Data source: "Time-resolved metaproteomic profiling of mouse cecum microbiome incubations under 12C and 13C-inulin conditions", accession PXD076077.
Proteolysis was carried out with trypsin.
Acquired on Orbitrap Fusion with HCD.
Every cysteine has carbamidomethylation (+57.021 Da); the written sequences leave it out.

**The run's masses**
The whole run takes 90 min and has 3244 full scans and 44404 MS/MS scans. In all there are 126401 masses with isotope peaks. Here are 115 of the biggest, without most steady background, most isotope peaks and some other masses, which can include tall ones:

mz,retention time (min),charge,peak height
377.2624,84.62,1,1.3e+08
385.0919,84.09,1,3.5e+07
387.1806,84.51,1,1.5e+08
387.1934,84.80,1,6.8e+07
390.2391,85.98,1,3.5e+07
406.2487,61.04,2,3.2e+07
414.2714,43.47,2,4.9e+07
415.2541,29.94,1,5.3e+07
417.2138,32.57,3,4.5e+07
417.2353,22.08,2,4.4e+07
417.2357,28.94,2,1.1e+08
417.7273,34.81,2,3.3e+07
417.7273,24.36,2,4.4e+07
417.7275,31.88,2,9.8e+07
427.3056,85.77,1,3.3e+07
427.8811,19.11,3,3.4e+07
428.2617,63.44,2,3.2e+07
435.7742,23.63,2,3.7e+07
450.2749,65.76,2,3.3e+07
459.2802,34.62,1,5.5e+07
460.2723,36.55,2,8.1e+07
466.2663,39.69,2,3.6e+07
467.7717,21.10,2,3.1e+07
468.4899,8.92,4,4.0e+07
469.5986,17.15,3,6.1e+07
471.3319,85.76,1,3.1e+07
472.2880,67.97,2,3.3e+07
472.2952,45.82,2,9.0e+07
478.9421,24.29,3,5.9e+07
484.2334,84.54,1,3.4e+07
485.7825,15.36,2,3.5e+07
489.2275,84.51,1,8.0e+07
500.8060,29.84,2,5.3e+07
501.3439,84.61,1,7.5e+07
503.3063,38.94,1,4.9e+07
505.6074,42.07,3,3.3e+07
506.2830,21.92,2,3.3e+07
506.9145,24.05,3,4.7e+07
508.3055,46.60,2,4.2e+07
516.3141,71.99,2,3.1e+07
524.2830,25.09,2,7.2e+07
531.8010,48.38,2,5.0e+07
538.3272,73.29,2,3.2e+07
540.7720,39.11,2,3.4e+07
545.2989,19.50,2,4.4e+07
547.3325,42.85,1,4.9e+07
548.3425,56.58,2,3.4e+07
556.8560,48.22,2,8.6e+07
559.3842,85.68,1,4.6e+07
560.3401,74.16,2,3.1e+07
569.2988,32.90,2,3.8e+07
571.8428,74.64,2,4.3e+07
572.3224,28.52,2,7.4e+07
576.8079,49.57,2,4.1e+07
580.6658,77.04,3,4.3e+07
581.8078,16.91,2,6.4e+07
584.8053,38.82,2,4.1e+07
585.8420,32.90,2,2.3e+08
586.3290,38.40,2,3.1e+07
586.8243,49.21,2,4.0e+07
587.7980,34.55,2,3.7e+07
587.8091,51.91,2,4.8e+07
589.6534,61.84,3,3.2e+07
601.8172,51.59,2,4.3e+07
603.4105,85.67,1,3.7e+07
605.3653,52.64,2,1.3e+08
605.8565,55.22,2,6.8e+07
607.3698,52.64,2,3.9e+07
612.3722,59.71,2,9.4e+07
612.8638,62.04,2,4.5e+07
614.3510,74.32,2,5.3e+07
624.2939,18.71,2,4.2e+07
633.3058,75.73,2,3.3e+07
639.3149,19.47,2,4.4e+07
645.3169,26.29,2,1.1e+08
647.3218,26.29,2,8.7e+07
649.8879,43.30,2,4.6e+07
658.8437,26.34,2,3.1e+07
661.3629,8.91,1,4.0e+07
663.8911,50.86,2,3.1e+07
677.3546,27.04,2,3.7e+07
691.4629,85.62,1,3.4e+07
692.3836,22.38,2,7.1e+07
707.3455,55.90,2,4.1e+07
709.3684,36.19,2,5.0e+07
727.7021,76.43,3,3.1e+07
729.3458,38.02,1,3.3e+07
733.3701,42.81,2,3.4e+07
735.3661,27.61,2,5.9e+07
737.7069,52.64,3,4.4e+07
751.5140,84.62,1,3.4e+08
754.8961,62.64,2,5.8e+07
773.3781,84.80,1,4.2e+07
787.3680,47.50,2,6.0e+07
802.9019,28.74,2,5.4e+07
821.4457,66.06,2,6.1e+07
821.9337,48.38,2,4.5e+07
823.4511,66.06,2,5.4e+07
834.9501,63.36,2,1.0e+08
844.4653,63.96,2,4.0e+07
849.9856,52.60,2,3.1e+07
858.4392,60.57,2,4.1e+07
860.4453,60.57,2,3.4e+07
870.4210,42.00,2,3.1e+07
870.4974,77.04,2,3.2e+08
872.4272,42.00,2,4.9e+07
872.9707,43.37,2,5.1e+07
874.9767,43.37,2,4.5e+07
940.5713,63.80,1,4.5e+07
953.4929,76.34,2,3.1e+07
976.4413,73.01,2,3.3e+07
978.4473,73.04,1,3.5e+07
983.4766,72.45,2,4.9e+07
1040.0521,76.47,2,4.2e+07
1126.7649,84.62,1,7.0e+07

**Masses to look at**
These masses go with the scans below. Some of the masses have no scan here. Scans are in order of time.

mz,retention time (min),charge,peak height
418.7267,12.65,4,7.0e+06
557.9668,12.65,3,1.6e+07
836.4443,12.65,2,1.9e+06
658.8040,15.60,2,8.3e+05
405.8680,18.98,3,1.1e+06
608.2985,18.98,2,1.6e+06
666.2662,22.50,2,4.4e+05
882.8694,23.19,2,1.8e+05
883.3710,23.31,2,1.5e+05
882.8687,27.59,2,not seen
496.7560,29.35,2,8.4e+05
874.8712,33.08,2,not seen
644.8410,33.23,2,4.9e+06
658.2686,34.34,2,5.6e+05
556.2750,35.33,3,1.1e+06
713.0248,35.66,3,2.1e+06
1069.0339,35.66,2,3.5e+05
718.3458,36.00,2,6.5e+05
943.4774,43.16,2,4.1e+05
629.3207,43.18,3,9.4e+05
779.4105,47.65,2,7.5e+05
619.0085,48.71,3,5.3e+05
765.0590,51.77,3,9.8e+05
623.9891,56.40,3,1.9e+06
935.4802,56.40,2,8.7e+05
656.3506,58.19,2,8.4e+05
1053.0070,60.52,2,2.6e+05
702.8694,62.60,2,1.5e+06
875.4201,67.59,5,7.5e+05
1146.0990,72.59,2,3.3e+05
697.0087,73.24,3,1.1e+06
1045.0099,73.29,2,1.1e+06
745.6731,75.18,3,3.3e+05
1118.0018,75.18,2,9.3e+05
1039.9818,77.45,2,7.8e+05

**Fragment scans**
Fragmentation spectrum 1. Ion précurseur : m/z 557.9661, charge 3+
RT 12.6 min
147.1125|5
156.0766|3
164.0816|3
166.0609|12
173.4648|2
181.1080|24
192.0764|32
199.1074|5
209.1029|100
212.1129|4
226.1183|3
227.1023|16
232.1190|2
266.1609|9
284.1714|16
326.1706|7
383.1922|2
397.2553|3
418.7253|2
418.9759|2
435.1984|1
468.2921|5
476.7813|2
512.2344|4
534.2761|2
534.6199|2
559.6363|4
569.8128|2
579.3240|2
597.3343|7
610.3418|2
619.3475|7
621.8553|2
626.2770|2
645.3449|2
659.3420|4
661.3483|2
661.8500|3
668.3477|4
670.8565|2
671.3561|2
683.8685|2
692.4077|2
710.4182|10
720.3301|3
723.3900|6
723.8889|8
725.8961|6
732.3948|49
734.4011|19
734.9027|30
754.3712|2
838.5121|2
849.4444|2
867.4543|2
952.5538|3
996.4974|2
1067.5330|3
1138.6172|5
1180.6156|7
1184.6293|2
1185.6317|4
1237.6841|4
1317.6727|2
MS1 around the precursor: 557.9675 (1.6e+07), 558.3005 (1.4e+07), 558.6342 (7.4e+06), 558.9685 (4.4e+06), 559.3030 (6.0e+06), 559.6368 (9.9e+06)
Suggested sequence: AHPEVGENKLEAIHK, 99%
Explained peaks: 209.1029 b2, 732.3948 y13(2+), 181.1080 a2, 284.1714 y2, 227.1023 internal PE, 710.4182 y6, 266.1609 y2-H2O, 723.8889 y13-NH3(2+), 619.3475 y11(2+), 326.1706 internal PEV, 597.3343 y5, 723.3900 y13-H2O(2+), 199.1074 internal PE-CO, 1138.6172 y10, 468.2921 y4, 147.1125 y1, 1237.6841 y11, 512.2344 internal PEVGE, 397.2553 y3, 720.3301 b7, 952.5538 y8, 579.3240 y5-H2O, 683.8685 y12(2+), 692.4077 y6-H2O, 626.2770 internal PEVGEN, 569.8128 y10(2+), 838.5121 y7, 476.7813 y8(2+), 610.3418 y11-H2O(2+), 383.1922 internal PEVG, 435.1984 b4

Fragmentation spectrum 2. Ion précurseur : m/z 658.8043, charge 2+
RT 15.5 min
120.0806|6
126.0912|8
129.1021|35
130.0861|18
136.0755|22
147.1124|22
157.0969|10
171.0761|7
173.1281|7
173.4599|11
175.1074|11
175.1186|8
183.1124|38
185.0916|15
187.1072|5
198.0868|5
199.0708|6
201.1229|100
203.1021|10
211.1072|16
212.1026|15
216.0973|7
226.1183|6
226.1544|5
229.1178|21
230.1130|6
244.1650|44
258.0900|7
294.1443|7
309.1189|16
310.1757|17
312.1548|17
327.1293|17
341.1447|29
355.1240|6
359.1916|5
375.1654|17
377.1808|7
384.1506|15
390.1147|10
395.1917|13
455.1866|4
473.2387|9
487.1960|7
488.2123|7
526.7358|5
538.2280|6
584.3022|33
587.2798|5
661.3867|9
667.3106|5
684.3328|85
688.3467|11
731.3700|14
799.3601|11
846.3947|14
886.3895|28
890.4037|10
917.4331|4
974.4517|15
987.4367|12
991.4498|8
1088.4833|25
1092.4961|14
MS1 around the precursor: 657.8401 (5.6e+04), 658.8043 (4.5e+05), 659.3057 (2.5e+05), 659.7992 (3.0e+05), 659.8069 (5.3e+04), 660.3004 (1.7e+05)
Suggested sequence: EVTTSDPNYYK, 99%
Explained peaks: 201.1229 a2, 684.3328 y5, 129.1021 y1-H2O, 886.3895 y7, 1088.4833 y9, 136.0755 immonium Y, 147.1124 y1, 229.1178 b2, 130.0861 y1-NH3, 310.1757 y2, 312.1548 b3-H2O, 327.1293 internal DPN, 375.1654 internal PNY, 211.1072 b2-H2O, 185.0916 internal TT-H2O, 212.1026 internal PN, 987.4367 y8, 175.1074 internal TT-CO, 799.3601 y6, 203.1021 internal TT, 473.2387 y3, 538.2280 internal PNYY, 667.3106 y5-NH3, 587.2798 y4

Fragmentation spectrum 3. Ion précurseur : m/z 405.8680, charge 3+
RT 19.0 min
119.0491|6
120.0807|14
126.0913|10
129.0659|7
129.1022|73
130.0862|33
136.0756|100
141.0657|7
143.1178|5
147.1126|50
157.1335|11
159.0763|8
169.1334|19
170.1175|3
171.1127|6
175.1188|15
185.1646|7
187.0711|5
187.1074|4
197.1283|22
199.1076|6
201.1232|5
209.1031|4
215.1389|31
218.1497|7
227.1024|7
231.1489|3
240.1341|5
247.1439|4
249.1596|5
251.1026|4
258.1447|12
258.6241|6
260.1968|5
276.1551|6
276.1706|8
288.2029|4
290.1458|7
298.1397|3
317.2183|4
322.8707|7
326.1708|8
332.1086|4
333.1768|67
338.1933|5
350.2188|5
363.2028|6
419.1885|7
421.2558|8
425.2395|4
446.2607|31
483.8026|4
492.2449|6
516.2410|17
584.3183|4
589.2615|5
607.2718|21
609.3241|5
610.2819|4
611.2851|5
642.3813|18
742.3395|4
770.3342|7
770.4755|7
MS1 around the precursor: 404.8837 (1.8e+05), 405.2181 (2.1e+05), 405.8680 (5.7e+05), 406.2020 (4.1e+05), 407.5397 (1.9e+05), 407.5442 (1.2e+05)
Suggested sequence: KFSEDYLGEK, 99%
Explained peaks: 136.0756 immonium Y, 129.1022 y1-H2O, 333.1768 y3, 147.1126 y1, 130.0862 y1-NH3, 446.2607 y4, 607.2718 b5, 120.0807 immonium F, 258.1447 y2-H2O, 159.0763 internal GE-CO, 276.1706 b2, 770.3342 b6, 171.1127 internal LG, 492.2449 b4, 363.2028 b3, 276.1551 y2, 187.0711 internal GE, 589.2615 b5-H2O, 143.1178 internal LG-CO, 609.3241 y5, 332.1086 internal SED, 742.3395 a6

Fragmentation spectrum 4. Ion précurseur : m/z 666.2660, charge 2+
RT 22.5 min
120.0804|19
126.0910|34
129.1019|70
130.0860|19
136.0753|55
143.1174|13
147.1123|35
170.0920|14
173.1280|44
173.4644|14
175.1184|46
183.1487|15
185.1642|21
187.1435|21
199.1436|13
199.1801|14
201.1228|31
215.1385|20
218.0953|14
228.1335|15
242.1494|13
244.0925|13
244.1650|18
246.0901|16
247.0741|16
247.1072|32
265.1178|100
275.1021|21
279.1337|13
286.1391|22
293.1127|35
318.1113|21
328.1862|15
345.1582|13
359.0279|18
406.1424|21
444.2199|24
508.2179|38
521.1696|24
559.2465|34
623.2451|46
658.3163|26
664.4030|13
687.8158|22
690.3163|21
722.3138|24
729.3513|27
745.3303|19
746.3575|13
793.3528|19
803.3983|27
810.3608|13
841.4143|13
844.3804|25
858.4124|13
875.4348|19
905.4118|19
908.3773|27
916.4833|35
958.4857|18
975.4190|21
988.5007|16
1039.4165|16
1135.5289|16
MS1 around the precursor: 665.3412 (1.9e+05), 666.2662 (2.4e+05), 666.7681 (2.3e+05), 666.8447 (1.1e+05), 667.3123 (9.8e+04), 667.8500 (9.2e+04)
Suggested sequence: EYMDAVDGEM(ox)R, 99%
Explained peaks: 265.1178 a2, 136.0753 immonium Y, 175.1184 y1, 623.2451 y5, 508.2179 y4, 293.1127 b2, 559.2465 y5-CH4SO, 729.3513 y7-CH4SO, 908.3773 y8, 658.3163 y6-CH4SO, 844.3804 y8-CH4SO, 722.3138 y6, 521.1696 b4-H2O, 444.2199 y4-CH4SO, 286.1391 internal DAV, 975.4190 y9-CH4SO, 406.1424 b3-H2O, 318.1113 internal MDA, 275.1021 b2-H2O, 793.3528 y7, 1039.4165 y9

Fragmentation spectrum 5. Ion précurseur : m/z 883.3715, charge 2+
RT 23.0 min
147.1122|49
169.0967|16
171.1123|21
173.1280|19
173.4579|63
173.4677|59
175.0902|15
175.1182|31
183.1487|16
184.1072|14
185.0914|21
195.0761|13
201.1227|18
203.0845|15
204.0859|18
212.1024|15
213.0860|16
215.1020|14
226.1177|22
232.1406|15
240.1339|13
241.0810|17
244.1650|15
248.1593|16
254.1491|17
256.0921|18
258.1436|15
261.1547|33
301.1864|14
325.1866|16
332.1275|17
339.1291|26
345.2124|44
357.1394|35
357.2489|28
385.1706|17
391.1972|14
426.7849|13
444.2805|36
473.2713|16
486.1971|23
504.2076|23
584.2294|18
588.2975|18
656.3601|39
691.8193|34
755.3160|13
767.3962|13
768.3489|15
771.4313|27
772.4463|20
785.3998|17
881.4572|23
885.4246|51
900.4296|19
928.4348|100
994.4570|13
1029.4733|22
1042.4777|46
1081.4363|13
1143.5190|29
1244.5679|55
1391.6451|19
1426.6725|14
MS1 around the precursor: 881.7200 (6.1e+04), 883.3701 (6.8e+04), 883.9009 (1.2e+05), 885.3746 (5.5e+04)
Suggested sequence: MAEEM(ox)QEDEPDSPLK via the M+1 peak, 99%
Explained peaks: 147.1122 y1, 656.3601 y6, 444.2805 y4, 357.2489 y3, 1029.4733 y9, 900.4296 y8, 785.3998 y7, 332.1275 b3, 203.0845 b2, 175.0902 a2, 767.3962 y7-H2O

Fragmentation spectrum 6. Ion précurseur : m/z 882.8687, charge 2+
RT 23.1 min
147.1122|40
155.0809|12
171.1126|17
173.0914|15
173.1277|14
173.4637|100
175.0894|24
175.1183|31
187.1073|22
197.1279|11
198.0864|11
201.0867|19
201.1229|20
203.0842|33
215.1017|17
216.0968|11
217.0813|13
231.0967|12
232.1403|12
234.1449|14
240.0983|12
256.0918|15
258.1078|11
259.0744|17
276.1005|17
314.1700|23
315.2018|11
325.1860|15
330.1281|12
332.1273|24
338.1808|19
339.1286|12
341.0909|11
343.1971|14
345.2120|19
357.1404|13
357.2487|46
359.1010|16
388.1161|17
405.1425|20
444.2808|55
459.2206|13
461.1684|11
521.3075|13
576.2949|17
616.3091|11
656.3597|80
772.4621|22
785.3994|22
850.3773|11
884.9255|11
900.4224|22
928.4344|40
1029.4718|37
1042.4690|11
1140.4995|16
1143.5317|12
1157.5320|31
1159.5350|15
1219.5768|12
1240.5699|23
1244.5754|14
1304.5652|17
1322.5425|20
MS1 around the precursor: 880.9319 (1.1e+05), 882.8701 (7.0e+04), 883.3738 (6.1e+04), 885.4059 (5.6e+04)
Suggested sequence: MAEEM(ox)QEDEPDSPLK, 99%
Explained peaks: 656.3597 y6, 444.2808 y4, 357.2487 y3, 147.1122 y1, 1029.4718 y9, 203.0842 b2, 1157.5320 y10, 175.0894 a2, 332.1273 b3, 1240.5699 y11-CH4SO, 785.3994 y7, 900.4224 y8, 405.1425 internal EM(ox)Q, 1304.5652 y11, 1140.4995 y10-NH3, 330.1281 internal AEE, 461.1684 b4

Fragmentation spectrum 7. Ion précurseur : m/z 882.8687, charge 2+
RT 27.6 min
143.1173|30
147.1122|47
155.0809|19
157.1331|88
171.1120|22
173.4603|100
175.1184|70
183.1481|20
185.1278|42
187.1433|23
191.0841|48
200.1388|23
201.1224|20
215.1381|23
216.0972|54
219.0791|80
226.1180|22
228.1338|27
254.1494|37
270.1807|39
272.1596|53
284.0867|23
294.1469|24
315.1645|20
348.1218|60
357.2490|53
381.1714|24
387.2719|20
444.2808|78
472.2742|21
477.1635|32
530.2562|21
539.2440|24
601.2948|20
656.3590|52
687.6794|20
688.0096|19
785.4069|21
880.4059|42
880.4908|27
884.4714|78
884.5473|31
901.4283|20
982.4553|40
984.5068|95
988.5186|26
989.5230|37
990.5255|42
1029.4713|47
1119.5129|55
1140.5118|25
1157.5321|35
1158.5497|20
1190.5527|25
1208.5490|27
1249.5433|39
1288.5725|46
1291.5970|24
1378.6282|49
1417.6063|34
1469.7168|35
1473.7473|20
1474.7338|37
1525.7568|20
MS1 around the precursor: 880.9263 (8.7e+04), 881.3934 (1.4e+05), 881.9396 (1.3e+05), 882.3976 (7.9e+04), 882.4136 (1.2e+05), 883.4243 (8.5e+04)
The same precursor as scan 6, but 4 min later. A modification may sit on another residue here, which would move the fragments between the two sites. Shared peaks include scan 6's y1, y3, y4, y6, y7, y9 and y10.
Suggested sequence: M(ox)AEEMQEDEPDSPLK, 99%
Explained peaks: 219.0791 b2, 444.2808 y4, 348.1218 b3, 357.2490 y3, 656.3590 y6, 191.0841 a2, 1029.4713 y9, 147.1122 y1, 1288.5725 y11, 1157.5321 y10, 1417.6063 y12, 477.1635 b4, 1140.5118 y10-NH3, 785.4069 y7, 155.0809 b2-CH4SO

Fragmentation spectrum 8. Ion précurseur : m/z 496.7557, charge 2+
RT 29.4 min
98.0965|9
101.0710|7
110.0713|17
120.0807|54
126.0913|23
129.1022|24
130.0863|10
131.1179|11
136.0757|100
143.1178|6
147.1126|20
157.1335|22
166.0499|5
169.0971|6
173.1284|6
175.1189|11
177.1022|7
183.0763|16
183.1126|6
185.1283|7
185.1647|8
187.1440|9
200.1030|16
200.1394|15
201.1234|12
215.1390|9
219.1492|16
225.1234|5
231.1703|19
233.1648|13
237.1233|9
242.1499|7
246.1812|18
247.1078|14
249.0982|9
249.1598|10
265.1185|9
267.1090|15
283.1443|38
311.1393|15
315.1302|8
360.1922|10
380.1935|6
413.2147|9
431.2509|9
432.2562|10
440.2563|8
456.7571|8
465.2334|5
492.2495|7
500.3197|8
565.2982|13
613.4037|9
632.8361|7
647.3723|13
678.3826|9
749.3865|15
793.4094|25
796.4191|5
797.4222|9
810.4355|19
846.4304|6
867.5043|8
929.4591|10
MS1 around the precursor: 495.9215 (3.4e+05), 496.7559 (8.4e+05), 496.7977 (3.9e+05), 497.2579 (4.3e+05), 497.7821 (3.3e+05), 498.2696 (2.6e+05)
Suggested sequence: AQDLGFDVK, 99%
Explained peaks: 120.0807 immonium F, 793.4094 y7, 129.1022 y1-H2O, 147.1126 y1, 246.1812 y2, 200.1030 b2, 183.0763 b2-NH3, 565.2982 y5, 130.0863 y1-NH3, 678.3826 y6, 315.1302 b3, 101.0710 immonium Q

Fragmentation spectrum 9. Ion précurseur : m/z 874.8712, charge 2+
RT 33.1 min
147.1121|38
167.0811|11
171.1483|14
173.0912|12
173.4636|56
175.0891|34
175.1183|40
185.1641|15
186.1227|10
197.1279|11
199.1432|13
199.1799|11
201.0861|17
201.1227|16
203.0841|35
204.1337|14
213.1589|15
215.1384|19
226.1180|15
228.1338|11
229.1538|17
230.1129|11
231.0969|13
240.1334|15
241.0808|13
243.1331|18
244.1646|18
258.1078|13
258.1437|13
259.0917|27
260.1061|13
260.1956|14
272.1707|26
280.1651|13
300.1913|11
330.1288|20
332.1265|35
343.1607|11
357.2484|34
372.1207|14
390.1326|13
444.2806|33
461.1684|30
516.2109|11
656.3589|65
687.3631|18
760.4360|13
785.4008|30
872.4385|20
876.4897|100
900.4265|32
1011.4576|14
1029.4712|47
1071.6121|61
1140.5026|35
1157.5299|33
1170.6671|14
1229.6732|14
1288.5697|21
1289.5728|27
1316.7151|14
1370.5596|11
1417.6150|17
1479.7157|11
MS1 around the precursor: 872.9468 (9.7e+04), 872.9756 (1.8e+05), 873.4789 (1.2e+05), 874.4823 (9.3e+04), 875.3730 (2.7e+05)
Against scan 6, the neutral mass is about 15.99 Da lighter. The peaks in common include scan 6's y1, y3, y4, y6, y7, y8, y9 and y10. Shifted by that mass: scan 6's y11 to 1288.5697.
Suggested sequence: MAEEMQEDEPDSPLK, 99%
Explained peaks: 656.3589 y6, 1029.4712 y9, 147.1121 y1, 203.0841 b2, 332.1265 b3, 1140.5026 y10-NH3, 175.0891 a2, 357.2484 y3, 1157.5299 y10, 444.2806 y4, 900.4265 y8, 461.1684 b4, 785.4008 y7, 1289.5728 y11 M+1, 1288.5697 y11, 330.1288 internal AEE, 1417.6150 y12, 372.1207 internal EEM-H2O, 260.1956 y2, 1011.4576 y9-H2O, 390.1326 internal EEM

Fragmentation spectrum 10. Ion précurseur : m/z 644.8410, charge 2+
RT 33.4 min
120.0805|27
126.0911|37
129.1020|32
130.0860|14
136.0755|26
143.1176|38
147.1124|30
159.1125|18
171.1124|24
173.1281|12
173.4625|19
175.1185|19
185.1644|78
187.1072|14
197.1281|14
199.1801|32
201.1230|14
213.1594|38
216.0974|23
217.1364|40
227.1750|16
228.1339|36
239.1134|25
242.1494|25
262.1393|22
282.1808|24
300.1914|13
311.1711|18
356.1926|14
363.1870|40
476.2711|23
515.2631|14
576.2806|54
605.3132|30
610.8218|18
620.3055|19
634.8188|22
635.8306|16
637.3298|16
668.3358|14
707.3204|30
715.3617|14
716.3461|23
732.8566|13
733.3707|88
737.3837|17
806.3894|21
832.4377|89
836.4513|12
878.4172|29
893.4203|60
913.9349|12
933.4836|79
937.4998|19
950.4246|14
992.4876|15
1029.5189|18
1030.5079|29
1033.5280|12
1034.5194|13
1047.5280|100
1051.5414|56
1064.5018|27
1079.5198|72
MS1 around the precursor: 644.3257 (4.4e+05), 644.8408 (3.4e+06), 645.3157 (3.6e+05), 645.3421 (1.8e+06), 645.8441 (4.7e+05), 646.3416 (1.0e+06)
Suggested sequence: AGINTVQELTDK, 99%
Explained peaks: 1047.5280 y9, 832.4377 y7, 733.3707 y6, 933.4836 y8, 363.1870 y3, 129.1020 y1-H2O, 147.1124 y1, 605.3132 y5, 1030.5079 y9-NH3, 242.1494 b3, 716.3461 y6-NH3, 476.2711 y4, 262.1393 y2, 1029.5189 y9-H2O, 635.8306 precursor-H2O(2+), 130.0860 y1-NH3, 356.1926 b4, 715.3617 y6-H2O, 515.2631 y9-H2O(2+)

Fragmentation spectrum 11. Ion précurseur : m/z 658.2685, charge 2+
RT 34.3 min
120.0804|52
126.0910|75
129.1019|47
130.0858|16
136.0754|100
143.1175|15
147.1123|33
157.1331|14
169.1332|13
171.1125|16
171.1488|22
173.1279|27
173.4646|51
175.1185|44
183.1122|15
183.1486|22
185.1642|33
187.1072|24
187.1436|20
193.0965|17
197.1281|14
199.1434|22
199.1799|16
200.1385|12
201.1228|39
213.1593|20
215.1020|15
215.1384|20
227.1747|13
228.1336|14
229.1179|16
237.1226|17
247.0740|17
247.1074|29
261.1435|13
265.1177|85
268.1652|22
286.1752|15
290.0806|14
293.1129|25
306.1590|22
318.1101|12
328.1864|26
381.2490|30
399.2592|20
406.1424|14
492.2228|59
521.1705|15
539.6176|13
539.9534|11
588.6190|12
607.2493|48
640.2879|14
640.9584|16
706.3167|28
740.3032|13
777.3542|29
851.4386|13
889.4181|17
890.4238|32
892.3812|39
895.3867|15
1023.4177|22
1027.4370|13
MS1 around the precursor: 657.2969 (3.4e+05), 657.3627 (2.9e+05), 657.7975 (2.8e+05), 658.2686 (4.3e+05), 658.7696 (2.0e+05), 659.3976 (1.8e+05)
Against scan 4, this peptide measures about 15.99 Da lighter. Recurring here: scan 4's b2 and y1. Moved by the same mass: scan 4's y4 to 492.2228, y5 to 607.2493, y6 to 706.3167, y7 to 777.3542, y8 to 892.3812.
Suggested sequence: EYMDAVDGEMR, 99%
Explained peaks: 136.0754 immonium Y, 265.1177 a2, 492.2228 y4, 607.2493 y5, 175.1185 y1, 892.3812 y8, 777.3542 y7, 706.3167 y6, 293.1129 b2, 306.1590 y2, 1023.4177 y9, 521.1705 b4-H2O, 406.1424 b3-H2O, 318.1101 internal MDA

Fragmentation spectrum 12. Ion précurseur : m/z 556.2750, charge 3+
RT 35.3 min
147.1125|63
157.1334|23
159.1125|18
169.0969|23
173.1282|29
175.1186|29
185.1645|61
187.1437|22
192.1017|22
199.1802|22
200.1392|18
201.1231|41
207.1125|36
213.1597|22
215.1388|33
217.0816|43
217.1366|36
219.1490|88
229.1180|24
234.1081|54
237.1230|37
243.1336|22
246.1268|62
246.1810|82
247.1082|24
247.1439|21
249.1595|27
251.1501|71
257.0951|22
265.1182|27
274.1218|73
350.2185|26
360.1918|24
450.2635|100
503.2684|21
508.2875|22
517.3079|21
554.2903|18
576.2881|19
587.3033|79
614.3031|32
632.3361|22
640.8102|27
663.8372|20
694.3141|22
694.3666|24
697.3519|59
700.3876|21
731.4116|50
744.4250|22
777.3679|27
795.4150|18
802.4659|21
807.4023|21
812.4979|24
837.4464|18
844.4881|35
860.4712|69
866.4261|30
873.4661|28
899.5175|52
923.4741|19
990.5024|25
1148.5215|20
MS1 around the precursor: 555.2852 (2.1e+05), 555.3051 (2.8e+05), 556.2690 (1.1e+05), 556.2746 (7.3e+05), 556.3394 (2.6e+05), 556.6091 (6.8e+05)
Suggested sequence: LCIEANEHLPEDVK, 99%
Explained peaks: 246.1810 y2, 587.3033 y5, 274.1218 b2, 147.1125 y1, 246.1268 a2, 697.3519 y12(2+), 777.3679 y13(2+), 640.8102 y11(2+), 700.3876 y6, 576.2881 y10(2+), 837.4464 y7

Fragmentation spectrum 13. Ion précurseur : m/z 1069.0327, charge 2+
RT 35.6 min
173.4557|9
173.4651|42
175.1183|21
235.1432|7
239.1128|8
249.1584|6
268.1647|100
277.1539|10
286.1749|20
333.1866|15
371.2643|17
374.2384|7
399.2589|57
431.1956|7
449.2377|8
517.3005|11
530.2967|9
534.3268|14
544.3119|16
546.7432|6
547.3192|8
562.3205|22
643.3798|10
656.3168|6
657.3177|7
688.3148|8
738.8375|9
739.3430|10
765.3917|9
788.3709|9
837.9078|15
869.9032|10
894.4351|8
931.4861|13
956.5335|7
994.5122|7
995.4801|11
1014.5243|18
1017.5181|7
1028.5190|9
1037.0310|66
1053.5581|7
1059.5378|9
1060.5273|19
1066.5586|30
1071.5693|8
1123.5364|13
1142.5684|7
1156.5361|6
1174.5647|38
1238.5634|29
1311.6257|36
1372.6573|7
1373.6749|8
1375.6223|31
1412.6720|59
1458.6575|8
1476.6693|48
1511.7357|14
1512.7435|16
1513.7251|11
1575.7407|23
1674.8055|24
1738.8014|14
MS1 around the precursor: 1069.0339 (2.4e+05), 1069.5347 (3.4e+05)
Suggested sequence: ATIIYVTHDQTEAM(ox)TLGTR, 99%
Explained peaks: 268.1647 b3-H2O, 1037.0310 precursor-CH4SO(2+), 1412.6720 y13-CH4SO, 399.2589 b4, 1476.6693 y13, 1174.5647 y11-CH4SO, 1311.6257 y12-CH4SO, 1375.6223 y12, 1238.5634 y11, 1674.8055 y15-CH4SO, 1575.7407 y14, 562.3205 b5, 175.1183 y1, 286.1749 b3, 1014.5243 b9, 371.2643 a4, 1512.7435 y14-CH4SO M+1, 544.3119 b5-H2O, 333.1866 y3, 837.9078 y15-CH4SO(2+), 1738.8014 y15, 1511.7357 y14-CH4SO, 534.3268 a5, 931.4861 y9-CH4SO, 1123.5364 y10, 995.4801 y9, 277.1539 internal IY, 869.9032 y15(2+), 739.3430 y13(2+) M+1, 643.3798 b6-H2O, 788.3709 y14(2+), 530.2967 y5-NH3, 765.3917 y7, 738.8375 y13(2+), 1059.5378 y10-CH4SO, 894.4351 y8, 239.1128 internal TH, 688.3148 y12(2+), 547.3192 y5, 1458.6575 y13-H2O, 1372.6573 b12, 656.3168 y12-CH4SO(2+), 249.1584 internal IY-CO

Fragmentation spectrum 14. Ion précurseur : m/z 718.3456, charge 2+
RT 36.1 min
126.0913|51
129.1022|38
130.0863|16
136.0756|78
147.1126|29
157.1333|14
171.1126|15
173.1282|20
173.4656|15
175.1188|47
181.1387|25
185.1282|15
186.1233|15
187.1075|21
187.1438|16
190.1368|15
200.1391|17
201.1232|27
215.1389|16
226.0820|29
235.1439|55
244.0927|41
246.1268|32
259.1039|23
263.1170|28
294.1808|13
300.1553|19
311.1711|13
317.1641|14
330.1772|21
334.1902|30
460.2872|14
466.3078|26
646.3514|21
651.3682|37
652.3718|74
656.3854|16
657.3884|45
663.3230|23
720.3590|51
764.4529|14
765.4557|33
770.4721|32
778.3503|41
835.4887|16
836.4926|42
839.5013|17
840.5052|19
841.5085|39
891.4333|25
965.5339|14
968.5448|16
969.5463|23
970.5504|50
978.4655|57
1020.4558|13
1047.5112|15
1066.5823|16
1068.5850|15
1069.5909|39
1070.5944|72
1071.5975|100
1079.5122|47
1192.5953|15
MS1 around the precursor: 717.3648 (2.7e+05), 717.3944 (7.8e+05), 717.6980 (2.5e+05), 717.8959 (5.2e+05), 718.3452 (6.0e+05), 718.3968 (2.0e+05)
Suggested sequence: ENITSIDNCITR, 99%
Explained peaks: 978.4655 y8, 175.1188 y1, 1079.5122 y9, 244.0927 b2, 778.3503 y6, 226.0820 b2-H2O, 891.4333 y7, 663.3230 y5, 1192.5953 y10

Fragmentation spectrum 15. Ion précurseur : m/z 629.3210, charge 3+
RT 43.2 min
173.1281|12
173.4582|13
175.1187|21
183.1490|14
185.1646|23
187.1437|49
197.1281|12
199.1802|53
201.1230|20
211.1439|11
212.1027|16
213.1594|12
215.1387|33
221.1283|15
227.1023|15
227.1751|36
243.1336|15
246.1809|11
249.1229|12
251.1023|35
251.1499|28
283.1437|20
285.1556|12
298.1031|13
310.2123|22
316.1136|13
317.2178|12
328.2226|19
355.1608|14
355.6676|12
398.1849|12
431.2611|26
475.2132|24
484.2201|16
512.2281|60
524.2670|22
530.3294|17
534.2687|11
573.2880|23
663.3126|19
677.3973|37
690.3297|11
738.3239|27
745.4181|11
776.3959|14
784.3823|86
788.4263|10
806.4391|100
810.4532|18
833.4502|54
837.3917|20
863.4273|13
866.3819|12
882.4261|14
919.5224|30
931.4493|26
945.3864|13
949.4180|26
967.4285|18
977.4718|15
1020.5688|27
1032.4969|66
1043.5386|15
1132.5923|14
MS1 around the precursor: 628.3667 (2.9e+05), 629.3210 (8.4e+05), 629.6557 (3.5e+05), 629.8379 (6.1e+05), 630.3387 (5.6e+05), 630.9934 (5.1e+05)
Suggested sequence: LHM(ox)NPEQTIEFVNAVK, 99%
Explained peaks: 806.4391 y7, 512.2281 b4, 677.3973 y6, 919.5224 y8, 251.1499 b2, 1020.5688 y9, 738.3239 b6, 949.4180 b8-H2O, 431.2611 y4, 475.2132 b8-H2O(2+), 967.4285 b8, 530.3294 y5, 484.2201 b8(2+), 355.1608 internal PEQ, 398.1849 b3, 317.2178 y3, 285.1556 internal VNA, 866.3819 b7, 246.1809 y2, 788.4263 y7-H2O

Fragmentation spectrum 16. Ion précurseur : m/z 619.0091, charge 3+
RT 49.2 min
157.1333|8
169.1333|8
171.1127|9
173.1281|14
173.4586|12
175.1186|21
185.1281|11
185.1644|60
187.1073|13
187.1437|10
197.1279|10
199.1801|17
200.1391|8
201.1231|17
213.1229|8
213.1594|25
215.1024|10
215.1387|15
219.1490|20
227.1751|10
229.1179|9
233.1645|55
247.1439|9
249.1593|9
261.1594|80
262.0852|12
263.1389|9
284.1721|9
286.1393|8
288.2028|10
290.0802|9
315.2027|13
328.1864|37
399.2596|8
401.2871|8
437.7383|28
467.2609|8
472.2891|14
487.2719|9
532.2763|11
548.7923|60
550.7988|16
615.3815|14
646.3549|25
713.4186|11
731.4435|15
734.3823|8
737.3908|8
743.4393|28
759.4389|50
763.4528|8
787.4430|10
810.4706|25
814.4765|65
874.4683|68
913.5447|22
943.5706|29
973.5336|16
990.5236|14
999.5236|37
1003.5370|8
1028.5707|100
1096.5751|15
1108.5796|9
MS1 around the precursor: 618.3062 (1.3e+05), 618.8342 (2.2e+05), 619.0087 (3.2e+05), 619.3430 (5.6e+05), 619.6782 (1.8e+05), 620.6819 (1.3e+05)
Suggested sequence: KVDVGFLPPDGYVLAHK, 90%
Explained peaks: 548.7923 y10(2+), 759.4389 b7, 999.5236 y9, 646.3549 b6, 731.4435 a7, 1096.5751 y10, 315.2027 a3, 787.4430 y7, 284.1721 y2, 213.1229 b4-NH3(2+)

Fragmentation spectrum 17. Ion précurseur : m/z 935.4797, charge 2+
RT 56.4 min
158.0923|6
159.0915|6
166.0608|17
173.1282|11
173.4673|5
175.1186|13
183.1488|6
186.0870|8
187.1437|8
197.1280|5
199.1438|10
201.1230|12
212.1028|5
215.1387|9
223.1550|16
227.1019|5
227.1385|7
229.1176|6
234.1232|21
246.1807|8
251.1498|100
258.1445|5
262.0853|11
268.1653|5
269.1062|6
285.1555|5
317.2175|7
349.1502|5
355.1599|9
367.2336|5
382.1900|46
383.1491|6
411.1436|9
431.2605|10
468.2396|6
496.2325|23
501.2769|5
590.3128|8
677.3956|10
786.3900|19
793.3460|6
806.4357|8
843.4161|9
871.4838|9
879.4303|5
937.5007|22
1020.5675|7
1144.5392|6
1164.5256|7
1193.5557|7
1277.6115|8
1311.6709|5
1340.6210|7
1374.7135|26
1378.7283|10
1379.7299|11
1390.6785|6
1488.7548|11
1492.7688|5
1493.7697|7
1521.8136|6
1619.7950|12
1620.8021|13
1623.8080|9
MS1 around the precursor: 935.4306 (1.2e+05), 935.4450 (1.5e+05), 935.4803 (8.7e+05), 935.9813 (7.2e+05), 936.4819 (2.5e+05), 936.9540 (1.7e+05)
Compared with scan 15, this peptide measures about 16.00 Da lighter. The peaks in common include scan 15's b2, y2, y3, y4, y6, y7 and y9. Moved by the same mass: that scan's b3 to 382.1900, b4 to 496.2325.
Suggested sequence: LHMNPEQTIEFVNAVK, 99%
Explained peaks: 251.1498 b2, 382.1900 b3, 1374.7135 y12, 496.2325 b4, 223.1550 a2, 1620.8021 y14 M+1, 1619.7950 y14, 1488.7548 y13, 431.2605 y4, 677.3956 y6, 215.1387 internal TI, 355.1599 internal PEQ, 186.0870 internal NA, 246.1807 y2, 806.4357 y7, 187.1437 internal TI-CO, 1193.5557 b10, 317.2175 y3, 1340.6210 b11, 1020.5675 y9, 468.2396 a4, 383.1491 internal HMN, 269.1062 internal HM, 158.0923 internal NA-CO, 197.1280 internal TI-H2O, 227.1019 internal PE, 212.1028 internal NP, 285.1555 internal VNA

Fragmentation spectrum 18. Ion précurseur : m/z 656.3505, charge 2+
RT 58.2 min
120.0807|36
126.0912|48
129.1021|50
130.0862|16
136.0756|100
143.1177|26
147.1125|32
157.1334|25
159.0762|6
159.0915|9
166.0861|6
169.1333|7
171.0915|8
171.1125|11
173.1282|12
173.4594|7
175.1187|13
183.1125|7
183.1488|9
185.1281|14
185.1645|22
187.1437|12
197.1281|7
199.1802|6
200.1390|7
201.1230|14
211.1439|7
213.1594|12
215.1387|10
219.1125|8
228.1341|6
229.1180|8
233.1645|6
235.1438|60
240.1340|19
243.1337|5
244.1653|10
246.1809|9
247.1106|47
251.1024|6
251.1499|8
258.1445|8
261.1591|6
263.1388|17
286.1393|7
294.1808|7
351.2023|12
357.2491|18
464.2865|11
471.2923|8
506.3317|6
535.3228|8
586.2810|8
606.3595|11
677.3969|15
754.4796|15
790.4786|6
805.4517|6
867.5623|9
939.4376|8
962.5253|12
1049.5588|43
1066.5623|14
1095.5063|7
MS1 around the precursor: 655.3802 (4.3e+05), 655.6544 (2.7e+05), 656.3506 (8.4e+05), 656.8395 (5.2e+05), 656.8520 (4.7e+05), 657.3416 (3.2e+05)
Suggested sequence: VYSGDIAAAIGFK, 99%
Explained peaks: 136.0756 immonium Y, 235.1438 a2, 129.1021 y1-H2O, 1049.5588 y11, 120.0807 immonium F, 147.1125 y1, 263.1388 b2, 130.0862 y1-NH3, 677.3969 y7, 351.2023 y3, 962.5253 y10, 464.2865 y4, 606.3595 y6, 535.3228 y5, 294.1808 y2, 286.1393 internal GDI, 790.4786 y8

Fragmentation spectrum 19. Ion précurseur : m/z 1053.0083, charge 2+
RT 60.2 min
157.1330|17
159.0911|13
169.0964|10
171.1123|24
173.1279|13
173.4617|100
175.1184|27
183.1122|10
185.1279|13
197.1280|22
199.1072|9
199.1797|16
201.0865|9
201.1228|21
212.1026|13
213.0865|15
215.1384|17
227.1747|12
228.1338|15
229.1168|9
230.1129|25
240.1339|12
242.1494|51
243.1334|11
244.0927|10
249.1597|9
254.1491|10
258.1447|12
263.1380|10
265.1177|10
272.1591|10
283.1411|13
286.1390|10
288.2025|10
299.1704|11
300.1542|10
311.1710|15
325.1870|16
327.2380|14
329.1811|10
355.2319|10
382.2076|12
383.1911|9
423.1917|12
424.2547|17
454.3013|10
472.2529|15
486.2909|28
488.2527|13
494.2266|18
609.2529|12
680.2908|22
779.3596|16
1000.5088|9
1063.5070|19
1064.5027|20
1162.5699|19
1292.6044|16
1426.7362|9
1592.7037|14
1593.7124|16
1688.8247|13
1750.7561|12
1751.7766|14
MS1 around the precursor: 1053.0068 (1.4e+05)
Suggested sequence: VAAISAGDEEVGNLVADAM(ox)EK, 99%
Explained peaks: 242.1494 b3, 171.1123 b2, 680.2908 y6, 1064.5027 y10 M+1, 1063.5070 y10, 1162.5699 y11, 494.2266 y4, 424.2547 b5-H2O, 779.3596 y7, 1593.7124 y15 M+1, 1592.7037 y15, 327.2380 a4, 609.2529 y5, 423.1917 y3, 258.1447 y2-H2O, 329.1811 internal ISAG, 286.1390 internal EVG, 244.0927 internal AGD, 254.1491 internal AIS-H2O, 272.1591 internal AIS, 355.2319 b4

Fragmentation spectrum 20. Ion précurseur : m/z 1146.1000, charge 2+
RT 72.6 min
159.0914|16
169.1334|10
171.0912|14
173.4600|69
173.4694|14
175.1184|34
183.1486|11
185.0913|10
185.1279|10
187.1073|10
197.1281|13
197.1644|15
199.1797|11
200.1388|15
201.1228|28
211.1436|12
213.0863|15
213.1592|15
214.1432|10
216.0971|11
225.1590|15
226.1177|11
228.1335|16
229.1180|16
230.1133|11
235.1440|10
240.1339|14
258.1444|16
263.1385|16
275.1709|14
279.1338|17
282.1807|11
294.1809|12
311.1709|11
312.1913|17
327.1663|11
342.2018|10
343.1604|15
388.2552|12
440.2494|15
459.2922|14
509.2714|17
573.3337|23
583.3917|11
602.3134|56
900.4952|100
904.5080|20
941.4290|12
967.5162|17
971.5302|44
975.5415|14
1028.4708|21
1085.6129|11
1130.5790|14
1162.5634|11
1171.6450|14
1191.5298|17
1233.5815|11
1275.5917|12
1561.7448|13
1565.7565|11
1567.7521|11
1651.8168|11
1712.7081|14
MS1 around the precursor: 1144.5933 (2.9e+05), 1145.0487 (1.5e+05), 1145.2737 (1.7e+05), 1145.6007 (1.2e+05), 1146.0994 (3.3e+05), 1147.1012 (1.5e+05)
Suggested sequence: no peptide assigned

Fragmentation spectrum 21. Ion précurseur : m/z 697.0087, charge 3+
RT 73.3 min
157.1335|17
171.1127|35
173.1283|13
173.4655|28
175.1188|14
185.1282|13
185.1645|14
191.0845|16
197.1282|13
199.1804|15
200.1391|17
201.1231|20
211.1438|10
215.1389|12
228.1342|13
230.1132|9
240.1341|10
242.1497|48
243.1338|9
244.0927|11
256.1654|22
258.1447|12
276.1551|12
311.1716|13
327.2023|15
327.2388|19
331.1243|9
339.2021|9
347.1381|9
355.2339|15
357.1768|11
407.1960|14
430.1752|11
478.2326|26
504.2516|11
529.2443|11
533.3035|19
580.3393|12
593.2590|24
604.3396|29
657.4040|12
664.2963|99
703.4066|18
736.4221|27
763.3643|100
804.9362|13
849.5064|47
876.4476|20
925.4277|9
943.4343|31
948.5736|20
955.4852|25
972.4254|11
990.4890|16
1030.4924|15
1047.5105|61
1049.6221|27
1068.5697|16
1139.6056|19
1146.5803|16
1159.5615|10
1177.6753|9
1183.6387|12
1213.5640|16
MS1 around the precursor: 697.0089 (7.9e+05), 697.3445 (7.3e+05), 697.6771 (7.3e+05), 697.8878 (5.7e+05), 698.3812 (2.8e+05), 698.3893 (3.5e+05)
Against scan 19, this peptide measures about 16.00 Da lighter. Recurring here: scan 19's b2, b3 and b4. Shifted by that mass: that scan's y3 to 407.1960, y4 to 478.2326, y5 to 593.2590, y6 to 664.2963, y7 to 763.3643.
Suggested sequence: VAAISAGDEEVGNLVADAMEK, 99%
Explained peaks: 763.3643 y7, 664.2963 y6, 1047.5105 y10, 242.1497 b3, 171.1127 b2, 943.4343 b10, 478.2326 y4, 593.2590 y5, 256.1654 internal AAI, 201.1231 internal IS, 876.4476 y8, 327.2388 a4, 157.1335 internal AI-CO, 200.1391 internal NL-CO, 1213.5640 b13, 990.4890 y9, 1146.5803 y11, 327.2023 internal NLV, 355.2339 b4, 1030.4924 y10-NH3, 407.1960 y3, 173.1283 internal IS-CO, 228.1342 internal NL, 185.1282 internal AI, 258.1447 y2-H2O, 276.1551 y2, 244.0927 internal AGD, 357.1768 internal VADA, 925.4277 b10-H2O, 331.1243 internal SAGD

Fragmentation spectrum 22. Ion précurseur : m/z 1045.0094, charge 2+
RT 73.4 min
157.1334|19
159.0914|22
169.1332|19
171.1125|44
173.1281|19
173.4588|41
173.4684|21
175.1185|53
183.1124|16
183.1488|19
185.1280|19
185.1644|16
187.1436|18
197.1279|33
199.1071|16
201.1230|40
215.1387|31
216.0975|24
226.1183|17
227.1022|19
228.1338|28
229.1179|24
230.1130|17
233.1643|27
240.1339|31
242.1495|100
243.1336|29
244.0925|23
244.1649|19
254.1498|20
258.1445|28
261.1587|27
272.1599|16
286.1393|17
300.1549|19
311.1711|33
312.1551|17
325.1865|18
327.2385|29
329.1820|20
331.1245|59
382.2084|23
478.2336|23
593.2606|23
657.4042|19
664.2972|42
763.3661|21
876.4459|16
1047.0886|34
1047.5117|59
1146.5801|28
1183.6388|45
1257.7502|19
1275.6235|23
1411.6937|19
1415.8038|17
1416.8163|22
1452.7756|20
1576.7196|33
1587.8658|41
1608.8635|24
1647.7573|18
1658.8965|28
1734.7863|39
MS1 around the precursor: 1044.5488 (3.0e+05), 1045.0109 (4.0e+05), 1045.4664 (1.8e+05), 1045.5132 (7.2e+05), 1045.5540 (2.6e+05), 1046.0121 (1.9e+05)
Same neutral mass as scan 21, at another charge and at about the same time. The peaks in common include scan 21's b3, y4, y5, y6, y7, y8, y10 and y11.
Suggested sequence: VAAISAGDEEVGNLVADAMEK, 99%
Explained peaks: 242.1495 b3, 1047.5117 y10, 331.1245 internal SAGD, 171.1125 b2, 664.2972 y6, 1734.7863 y17, 1576.7196 y15, 258.1445 y2-H2O, 1146.5801 y11, 216.0975 internal SAG, 1275.6235 y12, 244.0925 internal AGD, 478.2336 y4, 593.2606 y5, 763.3661 y7, 254.1498 internal AIS-H2O, 329.1820 internal ISAG, 1647.7573 y16, 286.1393 internal EVG, 272.1599 internal AIS, 876.4459 y8

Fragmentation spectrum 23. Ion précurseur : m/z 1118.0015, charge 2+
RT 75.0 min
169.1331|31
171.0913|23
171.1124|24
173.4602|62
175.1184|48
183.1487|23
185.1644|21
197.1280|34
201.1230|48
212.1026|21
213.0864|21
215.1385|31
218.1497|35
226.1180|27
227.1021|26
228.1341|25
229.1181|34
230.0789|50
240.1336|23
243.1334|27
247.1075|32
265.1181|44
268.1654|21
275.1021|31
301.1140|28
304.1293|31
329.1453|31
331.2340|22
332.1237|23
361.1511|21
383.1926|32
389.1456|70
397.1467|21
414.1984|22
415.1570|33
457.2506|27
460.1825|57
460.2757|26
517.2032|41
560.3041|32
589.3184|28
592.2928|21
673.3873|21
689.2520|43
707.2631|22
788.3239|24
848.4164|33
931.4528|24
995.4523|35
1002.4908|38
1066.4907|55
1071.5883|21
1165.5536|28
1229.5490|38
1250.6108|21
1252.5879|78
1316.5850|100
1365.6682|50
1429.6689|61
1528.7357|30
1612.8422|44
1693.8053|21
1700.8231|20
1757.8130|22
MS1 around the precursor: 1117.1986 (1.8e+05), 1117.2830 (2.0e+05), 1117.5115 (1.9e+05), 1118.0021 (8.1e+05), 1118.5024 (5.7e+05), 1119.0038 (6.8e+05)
Suggested sequence: EYGGAGGDVLSYAM(ox)CVEELAK, 99%
Explained peaks: 1316.5850 y11, 1252.5879 y11-CH4SO, 389.1456 b4-H2O, 1429.6689 y12, 460.1825 b5-H2O, 1066.4907 y9, 1365.6682 y12-CH4SO, 230.0789 internal GGD, 201.1230 y2-NH3, 265.1181 a2, 689.2520 b8-H2O, 517.2032 b6-H2O, 1229.5490 y10, 1002.4908 y9-CH4SO, 995.4523 y8, 218.1497 y2, 229.1181 internal VE, 848.4164 y7, 329.1453 internal GGDV, 275.1021 b2-H2O, 215.1385 internal EL-CO, 1528.7357 y13, 301.1140 internal AGGD, 1165.5536 y10-CH4SO, 589.3184 y5, 243.1334 internal EL, 460.2757 y4, 788.3239 b9-H2O, 931.4528 y8-CH4SO, 332.1237 b3-H2O, 331.2340 y3, 707.2631 b8, 1757.8130 y16, 1693.8053 y16-CH4SO

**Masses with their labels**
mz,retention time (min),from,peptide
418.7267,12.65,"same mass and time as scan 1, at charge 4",AHPEVGENKLEAIHK
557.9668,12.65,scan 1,AHPEVGENKLEAIHK
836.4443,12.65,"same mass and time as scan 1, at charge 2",AHPEVGENKLEAIHK
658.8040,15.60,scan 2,EVTTSDPNYYK
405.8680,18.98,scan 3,KFSEDYLGEK
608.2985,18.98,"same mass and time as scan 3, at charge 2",KFSEDYLGEK
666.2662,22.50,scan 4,EYMDAVDGEM(ox)R
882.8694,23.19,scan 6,MAEEM(ox)QEDEPDSPLK
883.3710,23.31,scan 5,MAEEM(ox)QEDEPDSPLK via the M+1 peak
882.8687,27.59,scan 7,M(ox)AEEMQEDEPDSPLK
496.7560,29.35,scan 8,AQDLGFDVK
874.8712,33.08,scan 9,MAEEMQEDEPDSPLK
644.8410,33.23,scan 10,AGINTVQELTDK
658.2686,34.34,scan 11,EYMDAVDGEMR
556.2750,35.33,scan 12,LCIEANEHLPEDVK
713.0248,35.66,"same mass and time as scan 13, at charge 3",ATIIYVTHDQTEAM(ox)TLGTR
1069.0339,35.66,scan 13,ATIIYVTHDQTEAM(ox)TLGTR
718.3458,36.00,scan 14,ENITSIDNCITR
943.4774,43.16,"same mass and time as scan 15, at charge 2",LHM(ox)NPEQTIEFVNAVK
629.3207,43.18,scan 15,LHM(ox)NPEQTIEFVNAVK
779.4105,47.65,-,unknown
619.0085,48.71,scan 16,KVDVGFLPPDGYVLAHK
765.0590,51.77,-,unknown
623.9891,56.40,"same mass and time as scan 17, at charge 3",LHMNPEQTIEFVNAVK
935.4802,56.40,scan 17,LHMNPEQTIEFVNAVK
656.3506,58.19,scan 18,VYSGDIAAAIGFK
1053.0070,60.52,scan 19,VAAISAGDEEVGNLVADAM(ox)EK
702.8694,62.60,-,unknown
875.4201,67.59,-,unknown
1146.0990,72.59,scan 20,unknown
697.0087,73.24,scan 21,VAAISAGDEEVGNLVADAMEK
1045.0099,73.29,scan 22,VAAISAGDEEVGNLVADAMEK
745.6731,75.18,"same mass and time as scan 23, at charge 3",EYGGAGGDVLSYAM(ox)CVEELAK
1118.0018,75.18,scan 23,EYGGAGGDVLSYAM(ox)CVEELAK
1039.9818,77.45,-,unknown